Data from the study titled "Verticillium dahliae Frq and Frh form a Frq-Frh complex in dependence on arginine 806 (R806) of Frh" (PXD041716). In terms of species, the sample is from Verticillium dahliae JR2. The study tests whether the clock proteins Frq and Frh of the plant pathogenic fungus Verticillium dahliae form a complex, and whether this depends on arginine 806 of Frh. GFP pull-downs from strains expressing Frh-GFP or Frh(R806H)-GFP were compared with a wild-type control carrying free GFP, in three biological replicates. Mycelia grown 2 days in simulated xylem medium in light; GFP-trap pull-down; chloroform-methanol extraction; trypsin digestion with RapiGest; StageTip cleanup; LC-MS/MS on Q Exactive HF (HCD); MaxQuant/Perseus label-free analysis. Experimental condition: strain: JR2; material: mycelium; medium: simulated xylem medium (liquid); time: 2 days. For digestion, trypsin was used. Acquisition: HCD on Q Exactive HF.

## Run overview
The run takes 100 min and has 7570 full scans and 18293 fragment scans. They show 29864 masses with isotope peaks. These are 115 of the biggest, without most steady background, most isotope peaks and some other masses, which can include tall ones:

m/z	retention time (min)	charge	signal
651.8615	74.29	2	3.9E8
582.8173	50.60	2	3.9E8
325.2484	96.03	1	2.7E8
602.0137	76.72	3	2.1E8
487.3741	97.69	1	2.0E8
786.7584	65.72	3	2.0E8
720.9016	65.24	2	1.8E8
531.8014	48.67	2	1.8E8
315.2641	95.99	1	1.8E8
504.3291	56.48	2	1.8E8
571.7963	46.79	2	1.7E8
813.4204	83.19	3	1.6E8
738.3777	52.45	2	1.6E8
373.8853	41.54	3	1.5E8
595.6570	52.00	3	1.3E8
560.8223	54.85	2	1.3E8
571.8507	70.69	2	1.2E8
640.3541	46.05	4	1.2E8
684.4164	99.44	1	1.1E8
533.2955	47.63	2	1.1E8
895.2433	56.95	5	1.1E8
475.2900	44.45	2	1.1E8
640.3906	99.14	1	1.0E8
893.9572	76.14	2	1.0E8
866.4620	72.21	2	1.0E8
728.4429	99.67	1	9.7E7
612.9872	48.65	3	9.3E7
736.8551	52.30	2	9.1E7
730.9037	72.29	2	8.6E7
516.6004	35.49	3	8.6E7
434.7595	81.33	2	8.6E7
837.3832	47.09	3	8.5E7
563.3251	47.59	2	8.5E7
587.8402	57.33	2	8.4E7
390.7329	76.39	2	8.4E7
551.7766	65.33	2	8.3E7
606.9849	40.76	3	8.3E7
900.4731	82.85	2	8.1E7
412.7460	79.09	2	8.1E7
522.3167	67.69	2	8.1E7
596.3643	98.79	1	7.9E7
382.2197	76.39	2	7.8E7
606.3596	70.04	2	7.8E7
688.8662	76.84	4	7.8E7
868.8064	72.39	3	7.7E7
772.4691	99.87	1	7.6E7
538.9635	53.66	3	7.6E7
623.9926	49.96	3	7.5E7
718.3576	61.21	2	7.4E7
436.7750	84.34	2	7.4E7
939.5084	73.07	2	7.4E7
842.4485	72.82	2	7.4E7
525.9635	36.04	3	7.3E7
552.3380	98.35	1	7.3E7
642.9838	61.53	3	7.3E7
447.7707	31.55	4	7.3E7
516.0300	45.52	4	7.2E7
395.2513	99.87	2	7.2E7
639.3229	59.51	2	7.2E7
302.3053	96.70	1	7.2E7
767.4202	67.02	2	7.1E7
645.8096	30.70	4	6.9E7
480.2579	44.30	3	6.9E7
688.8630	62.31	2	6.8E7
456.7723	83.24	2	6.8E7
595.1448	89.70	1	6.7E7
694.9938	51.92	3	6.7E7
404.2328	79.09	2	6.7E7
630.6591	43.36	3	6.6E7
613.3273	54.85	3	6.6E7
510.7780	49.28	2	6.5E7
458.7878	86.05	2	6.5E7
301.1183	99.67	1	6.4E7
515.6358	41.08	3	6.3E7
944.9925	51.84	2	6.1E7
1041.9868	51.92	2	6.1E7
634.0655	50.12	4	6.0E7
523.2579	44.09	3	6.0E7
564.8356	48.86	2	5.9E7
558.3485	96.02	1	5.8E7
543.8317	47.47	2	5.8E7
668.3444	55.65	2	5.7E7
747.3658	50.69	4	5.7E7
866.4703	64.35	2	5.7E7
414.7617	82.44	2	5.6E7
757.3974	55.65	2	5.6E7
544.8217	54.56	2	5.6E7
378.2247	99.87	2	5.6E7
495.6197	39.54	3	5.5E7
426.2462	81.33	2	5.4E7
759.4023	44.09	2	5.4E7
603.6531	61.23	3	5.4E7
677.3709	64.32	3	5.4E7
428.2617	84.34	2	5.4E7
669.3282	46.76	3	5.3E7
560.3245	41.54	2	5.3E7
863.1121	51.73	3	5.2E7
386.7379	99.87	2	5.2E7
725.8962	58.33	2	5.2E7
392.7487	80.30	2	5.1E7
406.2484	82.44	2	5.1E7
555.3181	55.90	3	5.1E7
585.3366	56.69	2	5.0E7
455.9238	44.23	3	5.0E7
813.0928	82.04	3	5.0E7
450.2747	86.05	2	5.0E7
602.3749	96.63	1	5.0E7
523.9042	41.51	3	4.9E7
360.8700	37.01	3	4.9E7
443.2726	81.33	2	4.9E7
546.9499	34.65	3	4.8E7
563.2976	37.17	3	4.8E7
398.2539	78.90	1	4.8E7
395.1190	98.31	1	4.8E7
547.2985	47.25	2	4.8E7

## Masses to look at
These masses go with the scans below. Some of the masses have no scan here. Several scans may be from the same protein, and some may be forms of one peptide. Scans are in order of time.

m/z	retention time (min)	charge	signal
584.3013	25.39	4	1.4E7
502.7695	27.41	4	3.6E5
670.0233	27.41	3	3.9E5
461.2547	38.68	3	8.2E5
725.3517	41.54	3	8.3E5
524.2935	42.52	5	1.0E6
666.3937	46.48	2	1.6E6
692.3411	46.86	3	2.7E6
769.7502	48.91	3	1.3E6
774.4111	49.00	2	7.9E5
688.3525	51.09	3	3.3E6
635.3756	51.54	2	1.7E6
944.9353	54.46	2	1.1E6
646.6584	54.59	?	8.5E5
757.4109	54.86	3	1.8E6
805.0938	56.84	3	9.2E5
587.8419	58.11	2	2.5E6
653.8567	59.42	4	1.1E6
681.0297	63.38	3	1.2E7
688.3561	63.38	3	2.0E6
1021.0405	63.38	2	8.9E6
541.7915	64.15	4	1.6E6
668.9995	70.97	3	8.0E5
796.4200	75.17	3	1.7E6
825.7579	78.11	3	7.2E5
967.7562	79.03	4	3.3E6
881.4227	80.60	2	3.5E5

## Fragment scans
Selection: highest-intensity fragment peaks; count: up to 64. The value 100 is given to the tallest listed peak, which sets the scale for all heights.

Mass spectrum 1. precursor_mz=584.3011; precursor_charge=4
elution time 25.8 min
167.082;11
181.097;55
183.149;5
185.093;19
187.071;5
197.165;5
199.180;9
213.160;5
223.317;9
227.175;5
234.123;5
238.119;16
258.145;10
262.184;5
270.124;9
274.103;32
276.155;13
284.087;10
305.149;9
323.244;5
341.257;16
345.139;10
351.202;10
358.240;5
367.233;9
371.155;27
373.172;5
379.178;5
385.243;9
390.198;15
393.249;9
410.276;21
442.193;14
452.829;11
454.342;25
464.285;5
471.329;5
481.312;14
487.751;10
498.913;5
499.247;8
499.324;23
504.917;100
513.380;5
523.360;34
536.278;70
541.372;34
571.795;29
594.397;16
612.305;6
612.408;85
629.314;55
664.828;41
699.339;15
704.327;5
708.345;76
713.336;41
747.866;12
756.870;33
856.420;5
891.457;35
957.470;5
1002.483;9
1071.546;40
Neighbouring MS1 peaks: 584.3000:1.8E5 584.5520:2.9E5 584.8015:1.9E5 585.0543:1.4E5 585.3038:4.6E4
Assignments: nothing assigned
Peptide call: unassigned

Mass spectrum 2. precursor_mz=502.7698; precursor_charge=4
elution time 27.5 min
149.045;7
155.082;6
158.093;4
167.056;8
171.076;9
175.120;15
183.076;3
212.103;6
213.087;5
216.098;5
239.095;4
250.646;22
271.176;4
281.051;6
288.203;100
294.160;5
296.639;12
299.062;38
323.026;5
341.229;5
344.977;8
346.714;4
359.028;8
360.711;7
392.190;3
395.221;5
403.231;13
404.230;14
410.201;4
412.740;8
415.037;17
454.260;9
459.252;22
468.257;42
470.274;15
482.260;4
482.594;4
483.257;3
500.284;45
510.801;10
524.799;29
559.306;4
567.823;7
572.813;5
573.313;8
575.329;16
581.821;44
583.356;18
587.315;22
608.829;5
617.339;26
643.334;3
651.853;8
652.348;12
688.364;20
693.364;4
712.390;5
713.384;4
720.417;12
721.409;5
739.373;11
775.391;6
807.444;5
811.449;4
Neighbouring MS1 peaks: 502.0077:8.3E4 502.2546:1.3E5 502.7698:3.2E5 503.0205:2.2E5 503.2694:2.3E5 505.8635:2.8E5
Assignments: {"288.20": "y2", "500.28": "y4", "581.82": "b10(2+)", "468.26": "b8(2+)", "524.80": "b9(2+)", "617.34": "b11(2+)", "459.25": "b8-H2O(2+)", "250.65": "y4(2+)", "587.32": "y5", "688.36": "y6", "583.36": "b5", "470.27": "b4", "175.12": "y1", "404.23": "b7(2+)", "403.23": "y3", "720.42": "b6", "652.35": "b12-NH3(2+)", "651.85": "b12-H2O(2+)", "573.31": "b10-NH3(2+)", "360.71": "b6(2+)", "775.39": "y7", "294.16": "y5(2+)", "572.81": "b10-H2O(2+)", "216.10": "SQ internal", "213.09": "PD internal", "395.22": "b7-H2O(2+)", "807.44": "b7", "341.23": "b3", "608.83": "b11-NH3(2+)", "158.09": "y1-NH3", "271.18": "y2-NH3", "483.26": "y4-NH3"}
Peptide call: RAIELHSQLNASTSPDLR, probability 99%
Protein: Amidohydrolase 3 domain-containing protein (BJF96_g3281, A0AA44WLK9)

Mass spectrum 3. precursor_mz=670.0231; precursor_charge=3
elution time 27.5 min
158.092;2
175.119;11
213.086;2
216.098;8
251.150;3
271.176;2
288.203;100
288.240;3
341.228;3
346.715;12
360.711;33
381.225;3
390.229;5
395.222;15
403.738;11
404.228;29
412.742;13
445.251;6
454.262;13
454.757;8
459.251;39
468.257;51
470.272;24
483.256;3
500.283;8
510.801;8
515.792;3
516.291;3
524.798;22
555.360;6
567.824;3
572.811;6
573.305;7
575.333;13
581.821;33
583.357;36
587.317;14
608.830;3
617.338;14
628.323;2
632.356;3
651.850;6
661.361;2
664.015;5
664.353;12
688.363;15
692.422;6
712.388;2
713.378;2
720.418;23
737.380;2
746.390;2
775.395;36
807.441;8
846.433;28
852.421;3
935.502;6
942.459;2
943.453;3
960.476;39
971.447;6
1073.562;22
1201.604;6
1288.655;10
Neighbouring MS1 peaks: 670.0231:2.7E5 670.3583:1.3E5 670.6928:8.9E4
The same neutral mass as scan 2, at another charge and at about the same time. The peaks in common include that scan's b10(2+), b11(2+), y1, y2, y4, y5, y6 and y7.
Assignments: {"288.20": "y2", "468.26": "b8(2+)", "960.48": "y9", "459.25": "b8-H2O(2+)", "583.36": "b5", "775.40": "y7", "360.71": "b6(2+)", "581.82": "b10(2+)", "404.23": "b7(2+)", "846.43": "y8", "470.27": "b4", "720.42": "b6", "524.80": "b9(2+)", "1073.56": "y10", "395.22": "b7-H2O(2+)", "688.36": "y6", "617.34": "b11(2+)", "587.32": "y5", "664.35": "precursor-NH3(3+)", "175.12": "y1", "1288.66": "y12", "216.10": "SQ internal", "500.28": "y4", "807.44": "b7", "573.31": "b10-NH3(2+)", "555.36": "a5", "935.50": "b8", "692.42": "a6", "572.81": "b10-H2O(2+)", "651.85": "b12-H2O(2+)", "664.02": "precursor-H2O(3+)", "608.83": "b11-NH3(2+)", "516.29": "b9-NH3(2+)", "943.45": "y9-NH3", "251.15": "LH internal", "515.79": "b9-H2O(2+)", "341.23": "b3", "483.26": "y4-NH3", "852.42": "b16-NH3(2+)", "271.18": "y2-NH3", "746.39": "b14-NH3(2+)", "158.09": "y1-NH3", "942.46": "y9-H2O", "213.09": "PD internal"}
Peptide call: RAIELHSQLNASTSPDLR, probability 99%
Protein: Amidohydrolase 3 domain-containing protein (BJF96_g3281, A0AA44WLK9)

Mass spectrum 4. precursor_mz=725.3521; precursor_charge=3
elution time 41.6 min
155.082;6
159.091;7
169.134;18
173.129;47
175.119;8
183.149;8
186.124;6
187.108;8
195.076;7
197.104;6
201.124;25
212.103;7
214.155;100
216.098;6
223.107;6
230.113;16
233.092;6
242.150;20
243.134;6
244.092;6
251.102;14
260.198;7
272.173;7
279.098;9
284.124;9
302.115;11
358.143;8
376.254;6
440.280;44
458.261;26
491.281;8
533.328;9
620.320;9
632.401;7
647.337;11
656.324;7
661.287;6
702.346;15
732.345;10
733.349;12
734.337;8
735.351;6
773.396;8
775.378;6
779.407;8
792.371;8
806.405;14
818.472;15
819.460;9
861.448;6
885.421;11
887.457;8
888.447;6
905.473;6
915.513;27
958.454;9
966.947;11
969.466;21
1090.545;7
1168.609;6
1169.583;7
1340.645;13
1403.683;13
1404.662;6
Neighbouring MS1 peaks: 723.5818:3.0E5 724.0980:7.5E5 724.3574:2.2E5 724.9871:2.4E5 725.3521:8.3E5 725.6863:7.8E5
Assignments: {"214.16": "a2", "969.47": "y7", "242.15": "b2", "806.41": "y6", "1340.65": "y11", "966.95": "y16(2+)", "885.42": "y15(2+)", "620.32": "y5", "491.28": "y4", "792.37": "y13(2+)", "1169.58": "y9", "159.09": "W immonium", "376.25": "y3", "735.35": "y12(2+)"}
Peptide call: (+57.02)-AIYSVNEGNSLYWEDKTK, probability 65%; or something unlisted, probability 35%
Protein: Fructose-1,6-bisphosphatase (BJF96_g3034, A0A2J8F4M6), if the peptide is right

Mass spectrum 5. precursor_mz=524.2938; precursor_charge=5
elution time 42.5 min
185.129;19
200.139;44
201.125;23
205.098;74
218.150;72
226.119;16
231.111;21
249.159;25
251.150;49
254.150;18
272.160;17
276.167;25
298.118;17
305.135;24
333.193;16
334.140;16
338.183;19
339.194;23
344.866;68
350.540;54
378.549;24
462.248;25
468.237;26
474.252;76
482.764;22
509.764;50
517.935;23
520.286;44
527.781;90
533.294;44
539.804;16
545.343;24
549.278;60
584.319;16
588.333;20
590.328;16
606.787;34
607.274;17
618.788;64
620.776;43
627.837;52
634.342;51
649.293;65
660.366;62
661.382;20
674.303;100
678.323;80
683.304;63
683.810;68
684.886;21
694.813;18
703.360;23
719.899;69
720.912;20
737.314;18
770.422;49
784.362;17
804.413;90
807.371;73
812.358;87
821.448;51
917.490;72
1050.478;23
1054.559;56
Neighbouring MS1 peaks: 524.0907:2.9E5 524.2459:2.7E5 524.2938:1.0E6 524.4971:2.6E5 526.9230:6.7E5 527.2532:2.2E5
Assignments: {"804.41": "y7", "527.78": "y9(2+)", "474.25": "b8-NH3(2+)", "917.49": "y8", "218.15": "y2", "719.90": "y13(2+)", "1054.56": "y9", "627.84": "y11(2+)", "770.42": "y14(2+)", "200.14": "y2-H2O", "703.36": "y6", "201.13": "y2-NH3", "482.76": "b8(2+)", "588.33": "y5", "338.18": "SIH internal", "254.15": "ALS-H2O internal", "272.16": "ALS internal", "584.32": "y10(2+)", "590.33": "b5-NH3"}
Peptide call: KVEHLKDNITALSIHLTDEQIAK at M+1, probability 98%
Protein: Aldo-keto reductase ausK (BJF96_g7746, A0A2J8ES32)

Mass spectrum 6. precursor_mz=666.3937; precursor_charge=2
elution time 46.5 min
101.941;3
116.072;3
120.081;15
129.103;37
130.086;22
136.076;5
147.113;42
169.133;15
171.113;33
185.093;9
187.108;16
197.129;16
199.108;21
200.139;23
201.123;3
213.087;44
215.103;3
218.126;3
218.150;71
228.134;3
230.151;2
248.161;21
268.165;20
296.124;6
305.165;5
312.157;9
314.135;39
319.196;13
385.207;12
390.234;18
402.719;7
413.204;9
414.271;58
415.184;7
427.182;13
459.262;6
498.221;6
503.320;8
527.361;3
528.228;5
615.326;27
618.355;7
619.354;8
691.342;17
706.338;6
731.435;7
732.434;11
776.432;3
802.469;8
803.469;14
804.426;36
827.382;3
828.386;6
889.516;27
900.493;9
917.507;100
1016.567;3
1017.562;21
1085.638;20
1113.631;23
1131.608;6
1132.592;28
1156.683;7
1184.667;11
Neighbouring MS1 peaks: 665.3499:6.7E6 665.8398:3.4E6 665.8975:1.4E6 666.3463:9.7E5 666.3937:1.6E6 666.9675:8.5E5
Assignments: {"917.51": "b7", "218.15": "y2", "414.27": "y4", "147.11": "y1", "129.10": "y1-H2O", "804.43": "b6", "889.52": "a7", "1113.63": "b9", "200.14": "y2-H2O", "130.09": "y1-NH3", "268.17": "PVA internal", "1085.64": "a9", "691.34": "b5", "1184.67": "b10", "402.72": "b6(2+)", "459.26": "b7(2+)", "136.08": "Y immonium", "527.36": "y5", "201.12": "y2-NH3", "776.43": "a6"}
Peptide call: RYLEELLPVAK at M+1, probability 99%
Protein: NADP-dependent oxidoreductase domain-containing protein (BJF96_g9469, A0A2J8DSQ4)

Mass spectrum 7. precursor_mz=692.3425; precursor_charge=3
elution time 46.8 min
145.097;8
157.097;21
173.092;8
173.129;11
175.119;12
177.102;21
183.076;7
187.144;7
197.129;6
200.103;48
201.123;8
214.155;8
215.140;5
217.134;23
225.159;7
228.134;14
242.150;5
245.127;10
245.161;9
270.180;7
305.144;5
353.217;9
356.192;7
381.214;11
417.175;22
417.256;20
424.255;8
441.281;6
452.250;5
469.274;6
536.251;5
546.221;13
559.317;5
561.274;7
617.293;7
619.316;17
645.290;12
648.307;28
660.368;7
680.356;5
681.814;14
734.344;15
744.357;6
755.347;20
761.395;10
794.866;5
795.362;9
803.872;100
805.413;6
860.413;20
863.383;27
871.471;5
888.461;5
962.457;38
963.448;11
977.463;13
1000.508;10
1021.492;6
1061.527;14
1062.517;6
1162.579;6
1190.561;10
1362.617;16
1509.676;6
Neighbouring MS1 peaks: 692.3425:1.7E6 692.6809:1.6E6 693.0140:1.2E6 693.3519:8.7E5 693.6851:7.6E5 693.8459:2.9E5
Assignments: {"803.87": "y14(2+)", "200.10": "AQ internal", "962.46": "y8", "863.38": "y7", "217.13": "PF-CO internal", "417.18": "PFGD internal", "157.10": "b2", "755.35": "y13(2+)", "417.26": "y3", "860.41": "y15(2+)", "619.32": "y5", "1362.62": "y12", "734.34": "y6", "681.81": "y12(2+)", "1061.53": "y9", "228.13": "b3", "546.22": "PFGDE internal", "175.12": "y1", "645.29": "PFGDEV internal", "1190.56": "y10", "245.13": "PF internal", "795.36": "y14-NH3(2+)", "214.16": "QL-CO internal", "356.19": "b4", "1509.68": "y13", "441.28": "a5", "469.27": "b5", "794.87": "y14-H2O(2+)", "242.15": "QL internal", "452.25": "b5-NH3"}
Peptide call: GVAQLPFGDEVVEDSDKNR, probability 99%
Protein: aldehyde dehydrogenase (NAD(+)) (VDGE_03970, A0A444RYY2)

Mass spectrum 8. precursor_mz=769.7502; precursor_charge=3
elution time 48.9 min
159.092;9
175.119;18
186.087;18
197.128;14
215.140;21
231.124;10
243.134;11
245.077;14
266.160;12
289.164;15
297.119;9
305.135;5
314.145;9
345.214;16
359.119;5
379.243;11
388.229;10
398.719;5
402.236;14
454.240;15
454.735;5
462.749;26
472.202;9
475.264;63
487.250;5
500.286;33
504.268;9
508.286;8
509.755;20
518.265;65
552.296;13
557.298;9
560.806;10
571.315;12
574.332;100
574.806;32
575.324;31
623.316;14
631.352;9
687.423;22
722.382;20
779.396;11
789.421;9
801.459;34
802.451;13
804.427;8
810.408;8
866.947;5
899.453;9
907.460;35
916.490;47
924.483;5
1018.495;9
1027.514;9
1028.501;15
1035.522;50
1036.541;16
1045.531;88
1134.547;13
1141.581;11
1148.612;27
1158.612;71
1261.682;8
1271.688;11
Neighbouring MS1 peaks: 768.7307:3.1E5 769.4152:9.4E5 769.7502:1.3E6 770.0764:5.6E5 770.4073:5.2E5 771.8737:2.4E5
Assignments: {"574.33": "y5", "1045.53": "y9", "1158.61": "y10", "518.27": "b9(2+)", "475.26": "y4", "1035.52": "b9", "916.49": "y8", "907.46": "b8", "801.46": "y7", "574.81": "b10(2+)", "1148.61": "b10", "687.42": "y6", "215.14": "LE-CO internal", "722.38": "b6", "509.76": "b9-NH3(2+)", "175.12": "y1", "186.09": "GQ internal", "454.24": "b8(2+)", "289.16": "y2", "1028.50": "y9-NH3", "245.08": "ED internal", "623.32": "b5", "266.16": "b2", "1271.69": "y11", "243.13": "LE internal", "779.40": "b7", "1141.58": "y10-NH3", "379.24": "b3", "388.23": "y3", "1027.51": "y9-H2O", "314.15": "GQQ internal", "631.35": "b11(2+)", "472.20": "IEDN internal", "557.30": "y5-NH3", "1018.50": "b9-NH3", "899.45": "y8-NH3", "810.41": "b14(2+)", "508.29": "b4", "1261.68": "b11", "359.12": "EDN internal", "866.95": "b15(2+)"}
Peptide call: KHLEDVGQQIIEDNIVSVNR at M+1, probability 99%
Protein: MPN domain-containing protein (BJF96_g756, A0A2J8CNM7)

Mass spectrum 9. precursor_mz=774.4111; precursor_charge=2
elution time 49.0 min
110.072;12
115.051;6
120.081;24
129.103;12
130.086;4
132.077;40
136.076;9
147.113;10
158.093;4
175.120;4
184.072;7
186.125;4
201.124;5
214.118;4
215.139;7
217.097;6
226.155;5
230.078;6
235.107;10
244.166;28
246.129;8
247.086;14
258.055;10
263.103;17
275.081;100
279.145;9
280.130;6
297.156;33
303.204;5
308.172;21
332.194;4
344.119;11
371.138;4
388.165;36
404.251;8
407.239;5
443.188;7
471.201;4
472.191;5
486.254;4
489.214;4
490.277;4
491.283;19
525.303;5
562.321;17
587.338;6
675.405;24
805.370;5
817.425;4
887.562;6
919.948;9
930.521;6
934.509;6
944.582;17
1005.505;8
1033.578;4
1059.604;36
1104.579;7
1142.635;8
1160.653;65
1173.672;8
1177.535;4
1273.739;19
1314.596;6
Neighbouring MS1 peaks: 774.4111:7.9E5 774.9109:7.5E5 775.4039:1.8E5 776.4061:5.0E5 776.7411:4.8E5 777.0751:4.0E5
Assignments: {"275.08": "b2", "1160.65": "y12", "388.17": "b3", "1059.60": "y11", "675.41": "y7", "1273.74": "y13", "491.28": "y5", "562.32": "y6", "944.58": "y10", "247.09": "a2", "129.10": "y1-H2O", "147.11": "y1", "258.06": "b2-NH3", "1142.64": "y12-H2O", "404.25": "y4", "215.14": "IT internal", "887.56": "y9", "303.20": "y3", "472.19": "b4-NH3", "371.14": "b3-NH3", "130.09": "y1-NH3", "489.21": "b4", "471.20": "b4-H2O"}
Peptide call: NC(+57.02)ITN(+0.98)GLVLASTGVK, probability 99%
Protein: isoleucine--tRNA ligase (BJF96_g9303, A0AA44W9Q7)

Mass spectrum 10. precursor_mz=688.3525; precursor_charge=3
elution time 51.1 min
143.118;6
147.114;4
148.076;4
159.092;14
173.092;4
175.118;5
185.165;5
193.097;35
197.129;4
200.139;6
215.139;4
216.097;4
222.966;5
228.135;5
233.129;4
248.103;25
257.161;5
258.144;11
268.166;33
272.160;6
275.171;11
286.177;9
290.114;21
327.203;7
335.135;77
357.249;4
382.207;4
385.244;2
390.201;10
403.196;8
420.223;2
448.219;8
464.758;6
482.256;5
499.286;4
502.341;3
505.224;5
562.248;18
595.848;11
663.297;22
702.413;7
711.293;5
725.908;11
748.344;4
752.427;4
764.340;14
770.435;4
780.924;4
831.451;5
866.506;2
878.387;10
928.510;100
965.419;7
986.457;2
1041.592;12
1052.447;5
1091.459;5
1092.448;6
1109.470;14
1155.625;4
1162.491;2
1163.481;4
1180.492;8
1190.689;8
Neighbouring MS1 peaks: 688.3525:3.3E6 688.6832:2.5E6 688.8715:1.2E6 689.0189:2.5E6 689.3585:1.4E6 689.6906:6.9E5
Assignments: {"268.17": "b3-H2O", "663.30": "y6", "562.25": "y5", "1109.47": "y11", "764.34": "y7", "275.17": "y2", "258.14": "y2-NH3", "878.39": "y8", "390.20": "y3", "286.18": "b3", "1180.49": "y12", "327.20": "LVN internal", "965.42": "y9", "1092.45": "y11-NH3", "272.16": "LTG internal", "257.16": "y2-H2O", "482.26": "b5-NH3", "1091.46": "y11-H2O", "505.22": "y4", "1052.45": "y10", "357.25": "a4", "752.43": "b8-H2O", "770.44": "b8", "216.10": "AGS internal", "173.09": "b2", "499.29": "b5", "1163.48": "y12-NH3", "147.11": "y1", "385.24": "b4", "866.51": "b9-NH3", "1162.49": "y12-H2O"}
Peptide call: ATLVNLTGLAGSSNTTGDDQK, probability 90%
Protein: Fructose-1,6-bisphosphatase (BJF96_g3034, A0A2J8F4M6)

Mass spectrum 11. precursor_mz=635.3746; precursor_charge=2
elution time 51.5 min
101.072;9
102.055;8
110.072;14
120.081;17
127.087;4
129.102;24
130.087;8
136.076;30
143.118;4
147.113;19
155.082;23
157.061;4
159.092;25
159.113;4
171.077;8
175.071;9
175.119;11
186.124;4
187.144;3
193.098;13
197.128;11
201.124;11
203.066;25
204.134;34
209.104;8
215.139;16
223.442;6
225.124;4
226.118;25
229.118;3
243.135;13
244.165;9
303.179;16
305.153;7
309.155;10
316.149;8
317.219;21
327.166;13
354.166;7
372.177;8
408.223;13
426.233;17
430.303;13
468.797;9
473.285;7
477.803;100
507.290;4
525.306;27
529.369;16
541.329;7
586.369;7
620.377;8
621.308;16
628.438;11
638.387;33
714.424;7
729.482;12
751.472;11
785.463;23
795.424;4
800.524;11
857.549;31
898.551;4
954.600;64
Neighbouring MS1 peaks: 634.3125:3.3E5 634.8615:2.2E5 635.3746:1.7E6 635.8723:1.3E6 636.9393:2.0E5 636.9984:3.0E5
Assignments: {"477.80": "y10(2+)", "954.60": "y10", "204.13": "y2", "857.55": "y9", "525.31": "PGATVV internal", "203.07": "b2", "226.12": "PGA internal", "129.10": "y1-H2O", "155.08": "PG internal", "317.22": "y3", "147.11": "y1", "426.23": "PGATV internal", "529.37": "y5", "430.30": "y4", "327.17": "PGAT internal", "729.48": "y7", "800.52": "y8", "201.12": "TV internal", "628.44": "y6", "175.07": "a2", "468.80": "y10-H2O(2+)", "130.09": "y1-NH3", "316.15": "b3", "127.09": "PG-CO internal", "186.12": "y2-H2O", "229.12": "DI internal"}
Peptide call: SDIPGATVVIIGK, probability 99%
Protein: Beta-lactamase-related domain-containing protein (BJF96_g5023, A0AA45AMI3)

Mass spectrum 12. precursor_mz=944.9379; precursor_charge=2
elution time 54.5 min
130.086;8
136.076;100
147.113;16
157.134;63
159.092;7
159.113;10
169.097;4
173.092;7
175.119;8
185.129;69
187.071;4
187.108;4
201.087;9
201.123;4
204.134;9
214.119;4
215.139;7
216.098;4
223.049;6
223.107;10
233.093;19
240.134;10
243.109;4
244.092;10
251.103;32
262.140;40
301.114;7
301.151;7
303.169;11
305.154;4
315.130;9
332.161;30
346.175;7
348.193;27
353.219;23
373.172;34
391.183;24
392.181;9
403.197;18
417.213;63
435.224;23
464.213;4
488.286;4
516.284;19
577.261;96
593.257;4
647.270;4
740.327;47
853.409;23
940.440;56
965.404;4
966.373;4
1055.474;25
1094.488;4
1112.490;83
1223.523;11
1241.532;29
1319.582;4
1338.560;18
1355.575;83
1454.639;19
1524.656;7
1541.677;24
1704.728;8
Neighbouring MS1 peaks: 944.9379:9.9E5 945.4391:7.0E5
Assignments: {"136.08": "Y immonium", "577.26": "y4", "1355.58": "y11", "1112.49": "y9", "185.13": "b2", "157.13": "a2", "417.21": "b4-H2O", "940.44": "y7", "740.33": "y5", "262.14": "y2", "373.17": "y3-H2O", "251.10": "YS internal", "1241.53": "y10", "348.19": "b3", "1055.47": "y8", "1541.68": "y13", "391.18": "y3", "435.22": "b4", "853.41": "y6", "1454.64": "y12", "516.28": "b5-H2O", "233.09": "YS-H2O internal", "1338.56": "y11-NH3", "147.11": "y1", "1223.52": "y10-H2O", "159.11": "SV-CO internal", "244.09": "NE internal", "223.11": "YS-CO internal", "1704.73": "y14", "130.09": "y1-NH3", "301.15": "SVN internal", "159.09": "W immonium", "1524.66": "y13-NH3", "301.11": "NEG internal", "169.10": "SV-H2O internal", "187.07": "EG internal", "201.12": "SL internal", "1094.49": "y9-H2O", "464.21": "YSVN internal", "216.10": "NE-CO internal", "187.11": "SV internal", "214.12": "VN internal"}
Peptide call: AIYSVNEGN(+0.98)SLYWEDK, probability 99%
Protein: Fructose-1,6-bisphosphatase (BJF96_g3034, A0A2J8F4M6)

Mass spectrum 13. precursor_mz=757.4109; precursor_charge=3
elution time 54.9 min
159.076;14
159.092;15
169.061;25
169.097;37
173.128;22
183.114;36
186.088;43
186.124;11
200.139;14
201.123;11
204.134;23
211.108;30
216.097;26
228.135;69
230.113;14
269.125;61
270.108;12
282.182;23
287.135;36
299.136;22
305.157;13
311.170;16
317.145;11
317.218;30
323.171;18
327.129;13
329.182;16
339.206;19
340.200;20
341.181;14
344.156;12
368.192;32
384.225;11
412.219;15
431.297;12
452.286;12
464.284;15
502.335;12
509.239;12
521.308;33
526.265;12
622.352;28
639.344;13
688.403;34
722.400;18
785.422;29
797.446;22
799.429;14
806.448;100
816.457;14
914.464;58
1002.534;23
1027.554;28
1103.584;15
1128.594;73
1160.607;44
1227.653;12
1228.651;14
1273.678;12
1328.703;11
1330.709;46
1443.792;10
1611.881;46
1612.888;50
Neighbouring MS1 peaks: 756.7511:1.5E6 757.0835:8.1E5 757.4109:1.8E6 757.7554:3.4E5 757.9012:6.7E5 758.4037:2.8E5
Assignments: {"806.45": "y16(2+)", "228.14": "b2", "1612.89": "y16 iso1", "1611.88": "y16", "1330.71": "y13", "1160.61": "y11", "688.40": "y7", "368.19": "b4-H2O", "211.11": "b2-NH3", "216.10": "GAS internal", "1002.53": "y9", "282.18": "IPA internal", "797.45": "y16-H2O(2+)", "722.40": "y14(2+)", "329.18": "b3", "311.17": "b3-H2O", "159.09": "W immonium", "1103.58": "y10", "200.14": "a2", "230.11": "TGA internal", "816.46": "y8", "799.43": "y8-NH3", "639.34": "b7-H2O", "344.16": "NTGA internal", "502.34": "y5", "452.29": "PAIGL internal", "1273.68": "y12", "431.30": "y4", "526.27": "b6-H2O", "317.15": "TGAS internal", "1443.79": "y14"}
Peptide call: LNTGASIPAIGLGTWQGEAGKVK at M+2, probability 90%
Protein: NADP-dependent oxidoreductase domain-containing protein (BJF96_g9469, A0A2J8DSQ4)

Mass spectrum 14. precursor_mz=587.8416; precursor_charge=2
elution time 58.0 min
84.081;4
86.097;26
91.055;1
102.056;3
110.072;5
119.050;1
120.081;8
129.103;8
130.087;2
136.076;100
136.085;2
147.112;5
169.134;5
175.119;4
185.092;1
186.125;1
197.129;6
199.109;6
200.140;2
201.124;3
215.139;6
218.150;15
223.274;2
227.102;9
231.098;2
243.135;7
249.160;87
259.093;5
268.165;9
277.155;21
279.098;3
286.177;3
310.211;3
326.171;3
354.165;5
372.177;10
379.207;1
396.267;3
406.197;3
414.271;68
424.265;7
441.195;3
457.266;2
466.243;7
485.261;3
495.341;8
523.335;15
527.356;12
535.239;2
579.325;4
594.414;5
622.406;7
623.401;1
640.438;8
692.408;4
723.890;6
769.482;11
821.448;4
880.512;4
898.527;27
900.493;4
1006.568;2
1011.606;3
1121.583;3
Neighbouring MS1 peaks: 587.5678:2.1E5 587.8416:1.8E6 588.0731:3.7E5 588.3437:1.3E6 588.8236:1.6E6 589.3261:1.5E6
Assignments: {"136.08": "Y immonium", "249.16": "a2", "414.27": "y4", "898.53": "y8", "86.10": "L/I immonium", "277.16": "b2", "218.15": "y2", "527.36": "y5", "769.48": "y7", "372.18": "LEE internal", "268.17": "PVA internal", "129.10": "y1-H2O", "640.44": "y6", "243.14": "LE internal", "197.13": "PV internal", "215.14": "LE-CO internal", "169.13": "PV-CO internal", "259.09": "EE internal", "147.11": "y1", "354.17": "LEE-H2O internal", "84.08": "K-NH3 immonium", "880.51": "y8-H2O", "579.33": "precursor-NH3(2+)", "1011.61": "y9", "485.26": "LEEL internal", "310.21": "LPV internal", "406.20": "b3", "201.12": "y2-NH3", "102.06": "E immonium", "130.09": "y1-NH3", "200.14": "y2-H2O", "231.10": "EE-CO internal", "535.24": "b4"}
Peptide call: YLEELLPVAK, probability 99%
Protein: NADP-dependent oxidoreductase domain-containing protein (BJF96_g9469, A0A2J8DSQ4)
Likely co-fragmented peptide: RGPLVVYDPEVDGKELISGFR, charge 4, m/z 587.32; its peaks: y1 175.12, y3 379.21, b4 424.27, y4 466.24, b5 523.34, b6 622.41, y6 692.41, y7 821.45, b8 900.49, y9 1006.57

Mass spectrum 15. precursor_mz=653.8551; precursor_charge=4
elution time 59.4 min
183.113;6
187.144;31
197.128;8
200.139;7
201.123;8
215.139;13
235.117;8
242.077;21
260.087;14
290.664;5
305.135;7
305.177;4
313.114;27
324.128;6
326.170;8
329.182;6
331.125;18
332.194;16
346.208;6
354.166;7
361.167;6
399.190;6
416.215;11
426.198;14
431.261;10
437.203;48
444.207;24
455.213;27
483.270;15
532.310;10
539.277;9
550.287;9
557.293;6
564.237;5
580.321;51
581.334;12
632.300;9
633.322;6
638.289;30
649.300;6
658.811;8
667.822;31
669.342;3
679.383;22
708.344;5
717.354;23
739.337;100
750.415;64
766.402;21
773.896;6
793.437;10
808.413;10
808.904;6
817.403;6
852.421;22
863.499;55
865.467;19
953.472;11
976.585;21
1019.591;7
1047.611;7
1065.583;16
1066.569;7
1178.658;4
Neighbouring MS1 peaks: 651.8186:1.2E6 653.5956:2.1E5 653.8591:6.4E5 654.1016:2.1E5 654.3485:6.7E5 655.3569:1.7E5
Assignments: {"580.32": "y5", "667.82": "b14(2+)", "717.35": "b15(2+)", "766.40": "y6", "865.47": "y7", "1065.58": "y9", "483.27": "y4", "808.41": "b17-H2O(2+)", "632.30": "b13(2+)", "201.12": "y2-NH3", "658.81": "b14-H2O(2+)", "200.14": "y2-H2O", "329.18": "y3-NH3", "361.17": "b7(2+)", "346.21": "y3", "817.40": "b17(2+)", "324.13": "b3", "808.90": "b17-NH3(2+)", "773.90": "b16(2+)", "290.66": "y5(2+)", "708.34": "b15-H2O(2+)", "1178.66": "y10"}
Peptide call: DAHGKPN(+0.98)GVLSEGAVLSIVWPHQAK at M+1, probability 90%
Protein: Amidohydrolase 3 domain-containing protein (BJF96_g3281, A0AA44WLK9)

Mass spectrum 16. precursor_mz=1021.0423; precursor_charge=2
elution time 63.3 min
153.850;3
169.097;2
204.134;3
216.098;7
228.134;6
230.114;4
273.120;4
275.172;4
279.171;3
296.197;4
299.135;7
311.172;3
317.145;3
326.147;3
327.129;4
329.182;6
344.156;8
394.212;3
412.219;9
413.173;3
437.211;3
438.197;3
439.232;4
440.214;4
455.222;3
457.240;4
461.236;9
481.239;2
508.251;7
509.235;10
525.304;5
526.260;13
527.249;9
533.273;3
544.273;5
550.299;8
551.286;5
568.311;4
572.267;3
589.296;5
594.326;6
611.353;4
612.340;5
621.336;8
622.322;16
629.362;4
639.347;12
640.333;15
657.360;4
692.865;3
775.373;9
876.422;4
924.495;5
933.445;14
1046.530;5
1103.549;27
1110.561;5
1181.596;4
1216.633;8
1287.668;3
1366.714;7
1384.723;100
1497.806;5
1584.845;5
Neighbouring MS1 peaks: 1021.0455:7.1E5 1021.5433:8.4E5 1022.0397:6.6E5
Assignments: {"1384.72": "y14", "1103.55": "y11", "640.33": "b7-NH3", "933.45": "y9", "526.26": "b6-H2O", "639.35": "b7-H2O", "527.25": "b6-NH3", "461.24": "y5", "775.37": "y7", "1216.63": "y12", "344.16": "NTGA internal", "216.10": "NT internal", "1366.71": "y14-H2O", "228.13": "b2", "329.18": "b3", "589.30": "y6", "1584.85": "y16", "1046.53": "y10", "544.27": "b6", "1497.81": "y15", "275.17": "y3", "440.21": "b5-NH3", "657.36": "b7", "273.12": "NTG internal", "457.24": "b5", "230.11": "TGA internal", "629.36": "a7", "439.23": "b5-H2O", "876.42": "y8", "692.87": "y14(2+)", "1287.67": "y13", "572.27": "y6-NH3", "317.15": "TGAS internal", "204.13": "y2", "311.17": "b3-H2O", "169.10": "PA internal"}
Peptide call: LNTGASIPAIGLGTWQGEAGK, probability 99%
Protein: NADP-dependent oxidoreductase domain-containing protein (BJF96_g9469, A0A2J8DSQ4)

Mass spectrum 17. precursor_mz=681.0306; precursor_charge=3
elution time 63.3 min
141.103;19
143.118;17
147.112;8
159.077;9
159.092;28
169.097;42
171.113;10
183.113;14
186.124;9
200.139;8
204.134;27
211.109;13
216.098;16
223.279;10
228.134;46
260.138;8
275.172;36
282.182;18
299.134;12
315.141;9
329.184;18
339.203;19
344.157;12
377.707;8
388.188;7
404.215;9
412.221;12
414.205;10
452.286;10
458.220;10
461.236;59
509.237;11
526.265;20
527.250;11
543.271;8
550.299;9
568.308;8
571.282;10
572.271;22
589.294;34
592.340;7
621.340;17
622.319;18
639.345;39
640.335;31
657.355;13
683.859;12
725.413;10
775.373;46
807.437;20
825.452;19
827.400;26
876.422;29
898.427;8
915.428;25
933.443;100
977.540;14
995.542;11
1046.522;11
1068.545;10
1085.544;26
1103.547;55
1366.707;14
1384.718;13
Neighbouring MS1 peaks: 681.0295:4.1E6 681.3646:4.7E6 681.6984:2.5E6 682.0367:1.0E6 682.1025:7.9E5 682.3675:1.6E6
Same neutral mass as scan 16, in a different charge state and at about the same time. The peaks in common include scan 16's y5, y6, y7, y8, y9, y10, y11 and y14.
Assignments: {"933.44": "y9", "461.24": "y5", "1103.55": "y11", "228.13": "b2", "775.37": "y7", "169.10": "PA internal", "639.35": "b7-H2O", "275.17": "y3", "589.29": "y6", "640.34": "b7-NH3", "876.42": "y8", "159.09": "W immonium", "204.13": "y2", "1085.54": "y11-H2O", "915.43": "y9-H2O", "572.27": "y6-NH3", "807.44": "b9-H2O", "526.27": "b6-H2O", "339.20": "PAIG internal", "825.45": "b9", "141.10": "PA-CO internal", "282.18": "IPA internal", "329.18": "b3", "143.12": "IG-CO internal", "216.10": "NT internal", "977.54": "b11-H2O", "1366.71": "y14-H2O", "211.11": "b2-NH3", "657.36": "b7", "1384.72": "y14", "683.86": "y14-H2O(2+)", "344.16": "NTGA internal", "1046.52": "y10", "995.54": "b11", "527.25": "b6-NH3", "571.28": "y6-H2O", "171.11": "IG internal", "452.29": "PAIGL internal", "458.22": "y9-H2O(2+)", "186.12": "y2-H2O", "159.08": "TG internal", "404.22": "y4", "543.27": "y11-H2O(2+)", "200.14": "a2", "147.11": "y1", "388.19": "y7(2+)"}
Peptide call: LNTGASIPAIGLGTWQGEAGK, probability 99%
Protein: NADP-dependent oxidoreductase domain-containing protein (BJF96_g9469, A0A2J8DSQ4)

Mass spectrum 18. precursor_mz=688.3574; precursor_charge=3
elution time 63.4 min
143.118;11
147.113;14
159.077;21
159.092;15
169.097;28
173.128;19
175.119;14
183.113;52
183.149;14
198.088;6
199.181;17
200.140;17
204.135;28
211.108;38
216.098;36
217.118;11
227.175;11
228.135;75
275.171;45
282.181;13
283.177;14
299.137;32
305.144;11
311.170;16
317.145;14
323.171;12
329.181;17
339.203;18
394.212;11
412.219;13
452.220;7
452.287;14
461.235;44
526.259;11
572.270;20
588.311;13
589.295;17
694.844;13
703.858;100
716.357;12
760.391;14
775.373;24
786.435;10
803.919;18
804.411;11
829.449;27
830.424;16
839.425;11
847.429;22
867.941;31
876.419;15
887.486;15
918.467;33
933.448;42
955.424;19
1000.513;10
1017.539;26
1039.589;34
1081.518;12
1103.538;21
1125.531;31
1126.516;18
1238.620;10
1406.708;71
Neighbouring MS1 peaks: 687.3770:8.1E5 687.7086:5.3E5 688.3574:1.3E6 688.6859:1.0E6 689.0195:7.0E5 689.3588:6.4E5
Assignments: nothing assigned
Peptide call: no confident match

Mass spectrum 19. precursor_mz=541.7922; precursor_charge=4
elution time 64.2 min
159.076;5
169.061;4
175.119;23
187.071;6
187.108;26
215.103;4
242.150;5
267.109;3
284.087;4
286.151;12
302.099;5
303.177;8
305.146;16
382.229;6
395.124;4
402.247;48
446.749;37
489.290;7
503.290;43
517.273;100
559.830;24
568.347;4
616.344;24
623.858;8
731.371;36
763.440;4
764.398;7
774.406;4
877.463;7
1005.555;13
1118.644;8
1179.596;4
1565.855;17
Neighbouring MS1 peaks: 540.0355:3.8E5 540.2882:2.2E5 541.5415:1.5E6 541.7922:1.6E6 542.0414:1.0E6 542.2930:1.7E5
Assignments: {"517.27": "y4", "402.25": "y3", "503.29": "b9(2+)", "446.75": "b8(2+)", "731.37": "y6", "187.11": "DV-CO internal", "616.34": "y5", "559.83": "b10(2+)", "175.12": "y1", "1005.56": "b9", "286.15": "y2-NH3", "303.18": "y2", "623.86": "b11(2+)", "1118.64": "b10", "187.07": "GE internal", "382.23": "b7(2+)", "159.08": "GE-CO internal", "242.15": "LQ internal", "302.10": "GED internal", "215.10": "DV internal", "169.06": "GE-H2O internal", "763.44": "b7", "284.09": "GED-H2O internal", "774.41": "b14(2+)", "267.11": "HE internal"}
Peptide call: KIGDIVHELLQGEDVDVQR at M+1, probability 99%
Protein: Pru domain-containing protein (BJF96_g4822, A0AA44WI20)

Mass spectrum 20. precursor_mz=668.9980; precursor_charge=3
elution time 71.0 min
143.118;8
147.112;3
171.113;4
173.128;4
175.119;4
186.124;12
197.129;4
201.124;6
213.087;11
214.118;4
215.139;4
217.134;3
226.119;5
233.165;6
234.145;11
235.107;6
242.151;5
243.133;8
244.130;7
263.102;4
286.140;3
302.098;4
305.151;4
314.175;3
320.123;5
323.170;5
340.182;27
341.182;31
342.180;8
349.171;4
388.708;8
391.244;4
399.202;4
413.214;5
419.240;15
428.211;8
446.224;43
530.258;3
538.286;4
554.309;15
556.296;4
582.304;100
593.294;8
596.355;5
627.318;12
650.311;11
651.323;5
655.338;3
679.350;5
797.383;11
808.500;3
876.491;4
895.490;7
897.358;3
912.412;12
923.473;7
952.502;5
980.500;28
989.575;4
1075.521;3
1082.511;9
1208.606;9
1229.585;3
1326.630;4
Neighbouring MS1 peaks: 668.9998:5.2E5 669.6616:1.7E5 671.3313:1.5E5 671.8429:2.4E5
Assignments: {"582.30": "b4", "446.22": "y4", "341.18": "PDK internal", "980.50": "b8", "340.18": "b5(2+)", "419.24": "b3", "554.31": "a4", "912.41": "y8", "627.32": "PPFGID internal", "234.15": "y2", "650.31": "y6", "213.09": "PD internal", "797.38": "y7", "1208.61": "b10", "1082.51": "y10", "342.18": "PPF internal", "593.29": "y5", "388.71": "b6(2+)", "428.21": "y4-H2O", "143.12": "GI-CO internal", "923.47": "b7", "244.13": "DK internal", "235.11": "DF-CO internal", "679.35": "b5", "952.50": "a8", "320.12": "DFG internal", "263.10": "DF internal", "171.11": "GI internal", "349.17": "y3", "399.20": "PPFG internal", "538.29": "b9-H2O(2+)", "1326.63": "y12", "391.24": "a3", "530.26": "PFGID internal", "1229.59": "y11", "286.14": "GID internal"}
Peptide call: RYVYPPFGIDFGFPDKS, probability 99%
Protein: NADP-dependent oxidoreductase domain-containing protein (BJF96_g9469, A0A2J8DSQ4)

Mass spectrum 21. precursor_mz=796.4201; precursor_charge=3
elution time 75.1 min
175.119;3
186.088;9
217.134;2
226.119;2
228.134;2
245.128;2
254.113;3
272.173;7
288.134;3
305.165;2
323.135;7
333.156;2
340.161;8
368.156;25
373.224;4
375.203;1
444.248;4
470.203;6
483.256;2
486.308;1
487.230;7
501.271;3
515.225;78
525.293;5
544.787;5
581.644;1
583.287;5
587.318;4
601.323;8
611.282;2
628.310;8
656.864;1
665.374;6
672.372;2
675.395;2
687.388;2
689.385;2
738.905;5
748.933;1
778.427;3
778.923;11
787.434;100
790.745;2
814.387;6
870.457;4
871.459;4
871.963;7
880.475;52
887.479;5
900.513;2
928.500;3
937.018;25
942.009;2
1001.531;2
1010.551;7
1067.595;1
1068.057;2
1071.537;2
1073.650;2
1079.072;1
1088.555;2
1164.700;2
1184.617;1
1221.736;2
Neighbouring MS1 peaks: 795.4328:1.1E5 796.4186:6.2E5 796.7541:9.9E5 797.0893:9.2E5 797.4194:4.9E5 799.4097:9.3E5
Assignments: {"787.43": "y14(2+)", "515.23": "b5", "880.48": "y15(2+)", "937.02": "y16(2+)", "368.16": "b4", "778.92": "y14-NH3(2+)", "186.09": "AN internal", "628.31": "b6", "340.16": "a4", "601.32": "y11(2+)", "487.23": "a5", "1010.55": "y17(2+)", "871.96": "y15-NH3(2+)", "272.17": "y2", "814.39": "b7", "665.37": "y12(2+)", "544.79": "y10(2+)", "738.91": "y13(2+)", "887.48": "y8", "444.25": "y8(2+)", "373.22": "PFK internal", "871.46": "y15-H2O(2+)", "870.46": "y8-NH3", "501.27": "y9(2+)", "175.12": "y1", "928.50": "y16-NH3(2+)", "778.43": "y14-H2O(2+)", "254.11": "b3", "217.13": "PF-CO internal", "689.39": "y6", "790.75": "precursor-NH3(3+)", "611.28": "b6-NH3", "1071.54": "y10-NH3", "1088.56": "y10", "226.12": "a3", "687.39": "PFKLSN internal", "245.13": "PF internal", "333.16": "ANF internal", "1001.53": "y9", "375.20": "NFL internal", "656.86": "y12-NH3(2+)", "1184.62": "y11-NH3", "486.31": "PFKL internal"}
Peptide call: (-17.03)-QAANFLWPFKLSNPTGGFRPR, probability 99%
Protein: 60S ribosomal protein L7 (BJF96_g1595, A0AA44WNV0)

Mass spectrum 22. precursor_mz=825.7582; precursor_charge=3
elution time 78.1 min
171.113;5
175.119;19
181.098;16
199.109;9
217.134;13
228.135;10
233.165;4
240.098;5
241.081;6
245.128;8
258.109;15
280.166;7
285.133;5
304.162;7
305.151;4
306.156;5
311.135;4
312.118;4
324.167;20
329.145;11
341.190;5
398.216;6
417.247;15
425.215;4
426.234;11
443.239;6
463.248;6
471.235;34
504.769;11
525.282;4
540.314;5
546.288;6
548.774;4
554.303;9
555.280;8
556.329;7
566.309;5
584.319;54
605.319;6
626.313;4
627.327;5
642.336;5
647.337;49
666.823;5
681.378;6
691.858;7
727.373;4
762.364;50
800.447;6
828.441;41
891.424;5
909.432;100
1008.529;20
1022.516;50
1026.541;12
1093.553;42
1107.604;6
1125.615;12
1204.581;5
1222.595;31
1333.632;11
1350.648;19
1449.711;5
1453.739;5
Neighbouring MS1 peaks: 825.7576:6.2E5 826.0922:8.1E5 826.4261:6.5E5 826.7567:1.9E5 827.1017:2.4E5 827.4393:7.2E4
Assignments: {"909.43": "y7", "584.32": "b5", "762.36": "y6", "1022.52": "y8", "647.34": "y5", "1093.55": "y9", "828.44": "b7", "471.24": "b4", "1222.60": "y10", "1008.53": "b9-H2O", "324.17": "b3", "175.12": "y1", "1350.65": "y11", "181.10": "PT-H2O internal", "258.11": "QE internal", "417.25": "y3", "217.13": "PF-CO internal", "1026.54": "b9", "1125.62": "b10", "426.23": "PTVQ internal", "504.77": "b9-H2O(2+)", "329.15": "QEA internal", "1333.63": "y11-NH3", "228.14": "VQ internal", "199.11": "PT internal", "554.30": "b10-H2O(2+)", "555.28": "PTVQE internal", "245.13": "PF internal", "304.16": "y2", "556.33": "a5", "691.86": "b12(2+)", "681.38": "b6", "443.24": "a4", "546.29": "y4", "800.45": "a7", "398.22": "HFL internal", "1107.60": "b10-H2O", "463.25": "b8(2+)", "285.13": "HF internal", "171.11": "PT-CO internal", "1204.58": "y10-H2O", "306.16": "b3-H2O", "891.42": "y7-H2O", "666.82": "y11-H2O(2+)", "240.10": "QE-H2O internal", "1453.74": "b13", "341.19": "b6(2+)", "1449.71": "y12", "566.31": "b5-H2O", "626.31": "PTVQEA internal", "311.14": "QEA-H2O internal", "727.37": "b13(2+)"}
Peptide call: SVHFLPFPTVQEALFDTEIER, probability 99%
Protein: isoleucine--tRNA ligase (BJF96_g9303, A0AA44W9Q7)

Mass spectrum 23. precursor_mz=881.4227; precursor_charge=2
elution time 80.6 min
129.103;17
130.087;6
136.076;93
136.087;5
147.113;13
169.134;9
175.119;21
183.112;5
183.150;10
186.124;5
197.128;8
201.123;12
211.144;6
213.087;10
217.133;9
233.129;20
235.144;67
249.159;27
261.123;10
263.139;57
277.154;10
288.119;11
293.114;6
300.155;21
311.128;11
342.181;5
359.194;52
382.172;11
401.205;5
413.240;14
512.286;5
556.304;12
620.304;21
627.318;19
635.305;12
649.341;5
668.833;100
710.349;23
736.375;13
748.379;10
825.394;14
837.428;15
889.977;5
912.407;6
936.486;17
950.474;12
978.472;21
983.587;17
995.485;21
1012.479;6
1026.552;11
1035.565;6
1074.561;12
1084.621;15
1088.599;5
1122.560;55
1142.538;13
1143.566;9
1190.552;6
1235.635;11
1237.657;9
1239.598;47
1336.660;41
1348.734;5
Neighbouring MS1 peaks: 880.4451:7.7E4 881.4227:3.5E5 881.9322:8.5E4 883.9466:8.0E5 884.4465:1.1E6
Assignments: {"668.83": "y12(2+)", "136.08": "Y immonium", "235.14": "a2", "263.14": "b2", "359.19": "y3", "1239.60": "y11", "1336.66": "y12", "710.35": "y6", "620.30": "b5", "995.49": "y9", "233.13": "YP-CO internal", "627.32": "PPFGID internal", "129.10": "y1-H2O", "147.11": "y1", "1142.54": "y10", "261.12": "YP internal", "213.09": "PD internal", "130.09": "y1-NH3", "512.29": "PPFGI internal", "342.18": "PPF internal"}
Peptide call: YVYPPFGIDFGFPDK, probability 90%
Protein: NADP-dependent oxidoreductase domain-containing protein (BJF96_g9469, A0A2J8DSQ4)
Likely co-fragmented peptide: ADLLLLPEAYLGGYPR, charge 2, m/z 880.98; its peaks: y1 175.12, b3 300.16, b4 413.24, y10 1122.56, y11 1235.64, y12 1348.73

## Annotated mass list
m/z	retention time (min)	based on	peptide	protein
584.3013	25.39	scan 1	not assigned	-
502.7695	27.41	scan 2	RAIELHSQLNASTSPDLR	Amidohydrolase 3 domain-containing protein (A0AA44WLK9)
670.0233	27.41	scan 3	RAIELHSQLNASTSPDLR	Amidohydrolase 3 domain-containing protein (A0AA44WLK9)
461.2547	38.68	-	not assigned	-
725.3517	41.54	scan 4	(+57.02)-AIYSVNEGNSLYWEDKTK (uncertain)	Fructose-1,6-bisphosphatase (A0A2J8F4M6), if the peptide is right
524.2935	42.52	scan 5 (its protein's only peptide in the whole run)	KVEHLKDNITALSIHLTDEQIAK at M+1	Aldo-keto reductase ausK (A0A2J8ES32) (rests on one peptide)
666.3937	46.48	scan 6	RYLEELLPVAK at M+1	NADP-dependent oxidoreductase domain-containing protein (A0A2J8DSQ4)
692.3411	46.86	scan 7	GVAQLPFGDEVVEDSDKNR	aldehyde dehydrogenase (NAD(+)) (A0A444RYY2)
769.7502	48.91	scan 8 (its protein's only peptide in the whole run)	KHLEDVGQQIIEDNIVSVNR at M+1	MPN domain-containing protein (A0A2J8CNM7) (rests on one peptide)
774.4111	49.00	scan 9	NC(+57.02)ITN(+0.98)GLVLASTGVK	isoleucine--tRNA ligase (A0AA44W9Q7)
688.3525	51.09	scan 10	ATLVNLTGLAGSSNTTGDDQK	Fructose-1,6-bisphosphatase (A0A2J8F4M6)
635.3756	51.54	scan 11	SDIPGATVVIIGK	Beta-lactamase-related domain-containing protein (A0AA45AMI3)
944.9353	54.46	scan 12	AIYSVNEGN(+0.98)SLYWEDK	Fructose-1,6-bisphosphatase (A0A2J8F4M6)
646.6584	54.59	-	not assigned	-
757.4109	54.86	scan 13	LNTGASIPAIGLGTWQGEAGKVK at M+2	NADP-dependent oxidoreductase domain-containing protein (A0A2J8DSQ4)
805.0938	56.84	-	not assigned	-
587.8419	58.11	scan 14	YLEELLPVAK	NADP-dependent oxidoreductase domain-containing protein (A0A2J8DSQ4)
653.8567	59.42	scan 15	DAHGKPN(+0.98)GVLSEGAVLSIVWPHQAK at M+1	Amidohydrolase 3 domain-containing protein (A0AA44WLK9)
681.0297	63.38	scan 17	LNTGASIPAIGLGTWQGEAGK	NADP-dependent oxidoreductase domain-containing protein (A0A2J8DSQ4)
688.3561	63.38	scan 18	not assigned	-
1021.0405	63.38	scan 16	LNTGASIPAIGLGTWQGEAGK	NADP-dependent oxidoreductase domain-containing protein (A0A2J8DSQ4)
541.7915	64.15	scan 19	KIGDIVHELLQGEDVDVQR at M+1	Pru domain-containing protein (A0AA44WI20)
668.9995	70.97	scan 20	RYVYPPFGIDFGFPDKS	NADP-dependent oxidoreductase domain-containing protein (A0A2J8DSQ4)
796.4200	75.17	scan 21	(-17.03)-QAANFLWPFKLSNPTGGFRPR	60S ribosomal protein L7 (A0AA44WNV0)
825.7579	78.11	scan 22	SVHFLPFPTVQEALFDTEIER	isoleucine--tRNA ligase (A0AA44W9Q7)
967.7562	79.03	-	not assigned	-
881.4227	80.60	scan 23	YVYPPFGIDFGFPDK	NADP-dependent oxidoreductase domain-containing protein (A0A2J8DSQ4)

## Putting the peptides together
- Scans 2, 3 and 15: 2 peptides of Amidohydrolase 3 domain-containing protein (BJF96_g3281, A0AA44WLK9). These scans cover residues 181-205 and 279-296 of its 545 residues.
- Scans 6, 13, 14, 16, 17, 20 and 23: 6 peptides of NADP-dependent oxidoreductase domain-containing protein (BJF96_g9469, A0A2J8DSQ4). These scans cover residues 8-30, 169-179 and 296-312 of its 312 residues.
- Scans 9 and 22: 2 peptides of isoleucine--tRNA ligase (BJF96_g9303, A0AA44W9Q7). These scans cover residues 607-621 and 825-845 of its 1104 residues.
- Scans 10 and 12: 2 peptides of Fructose-1,6-bisphosphatase (BJF96_g3034, A0A2J8F4M6). These scans cover residues 62-82 and 219-234 of its 345 residues. Scan 4 may belong here too.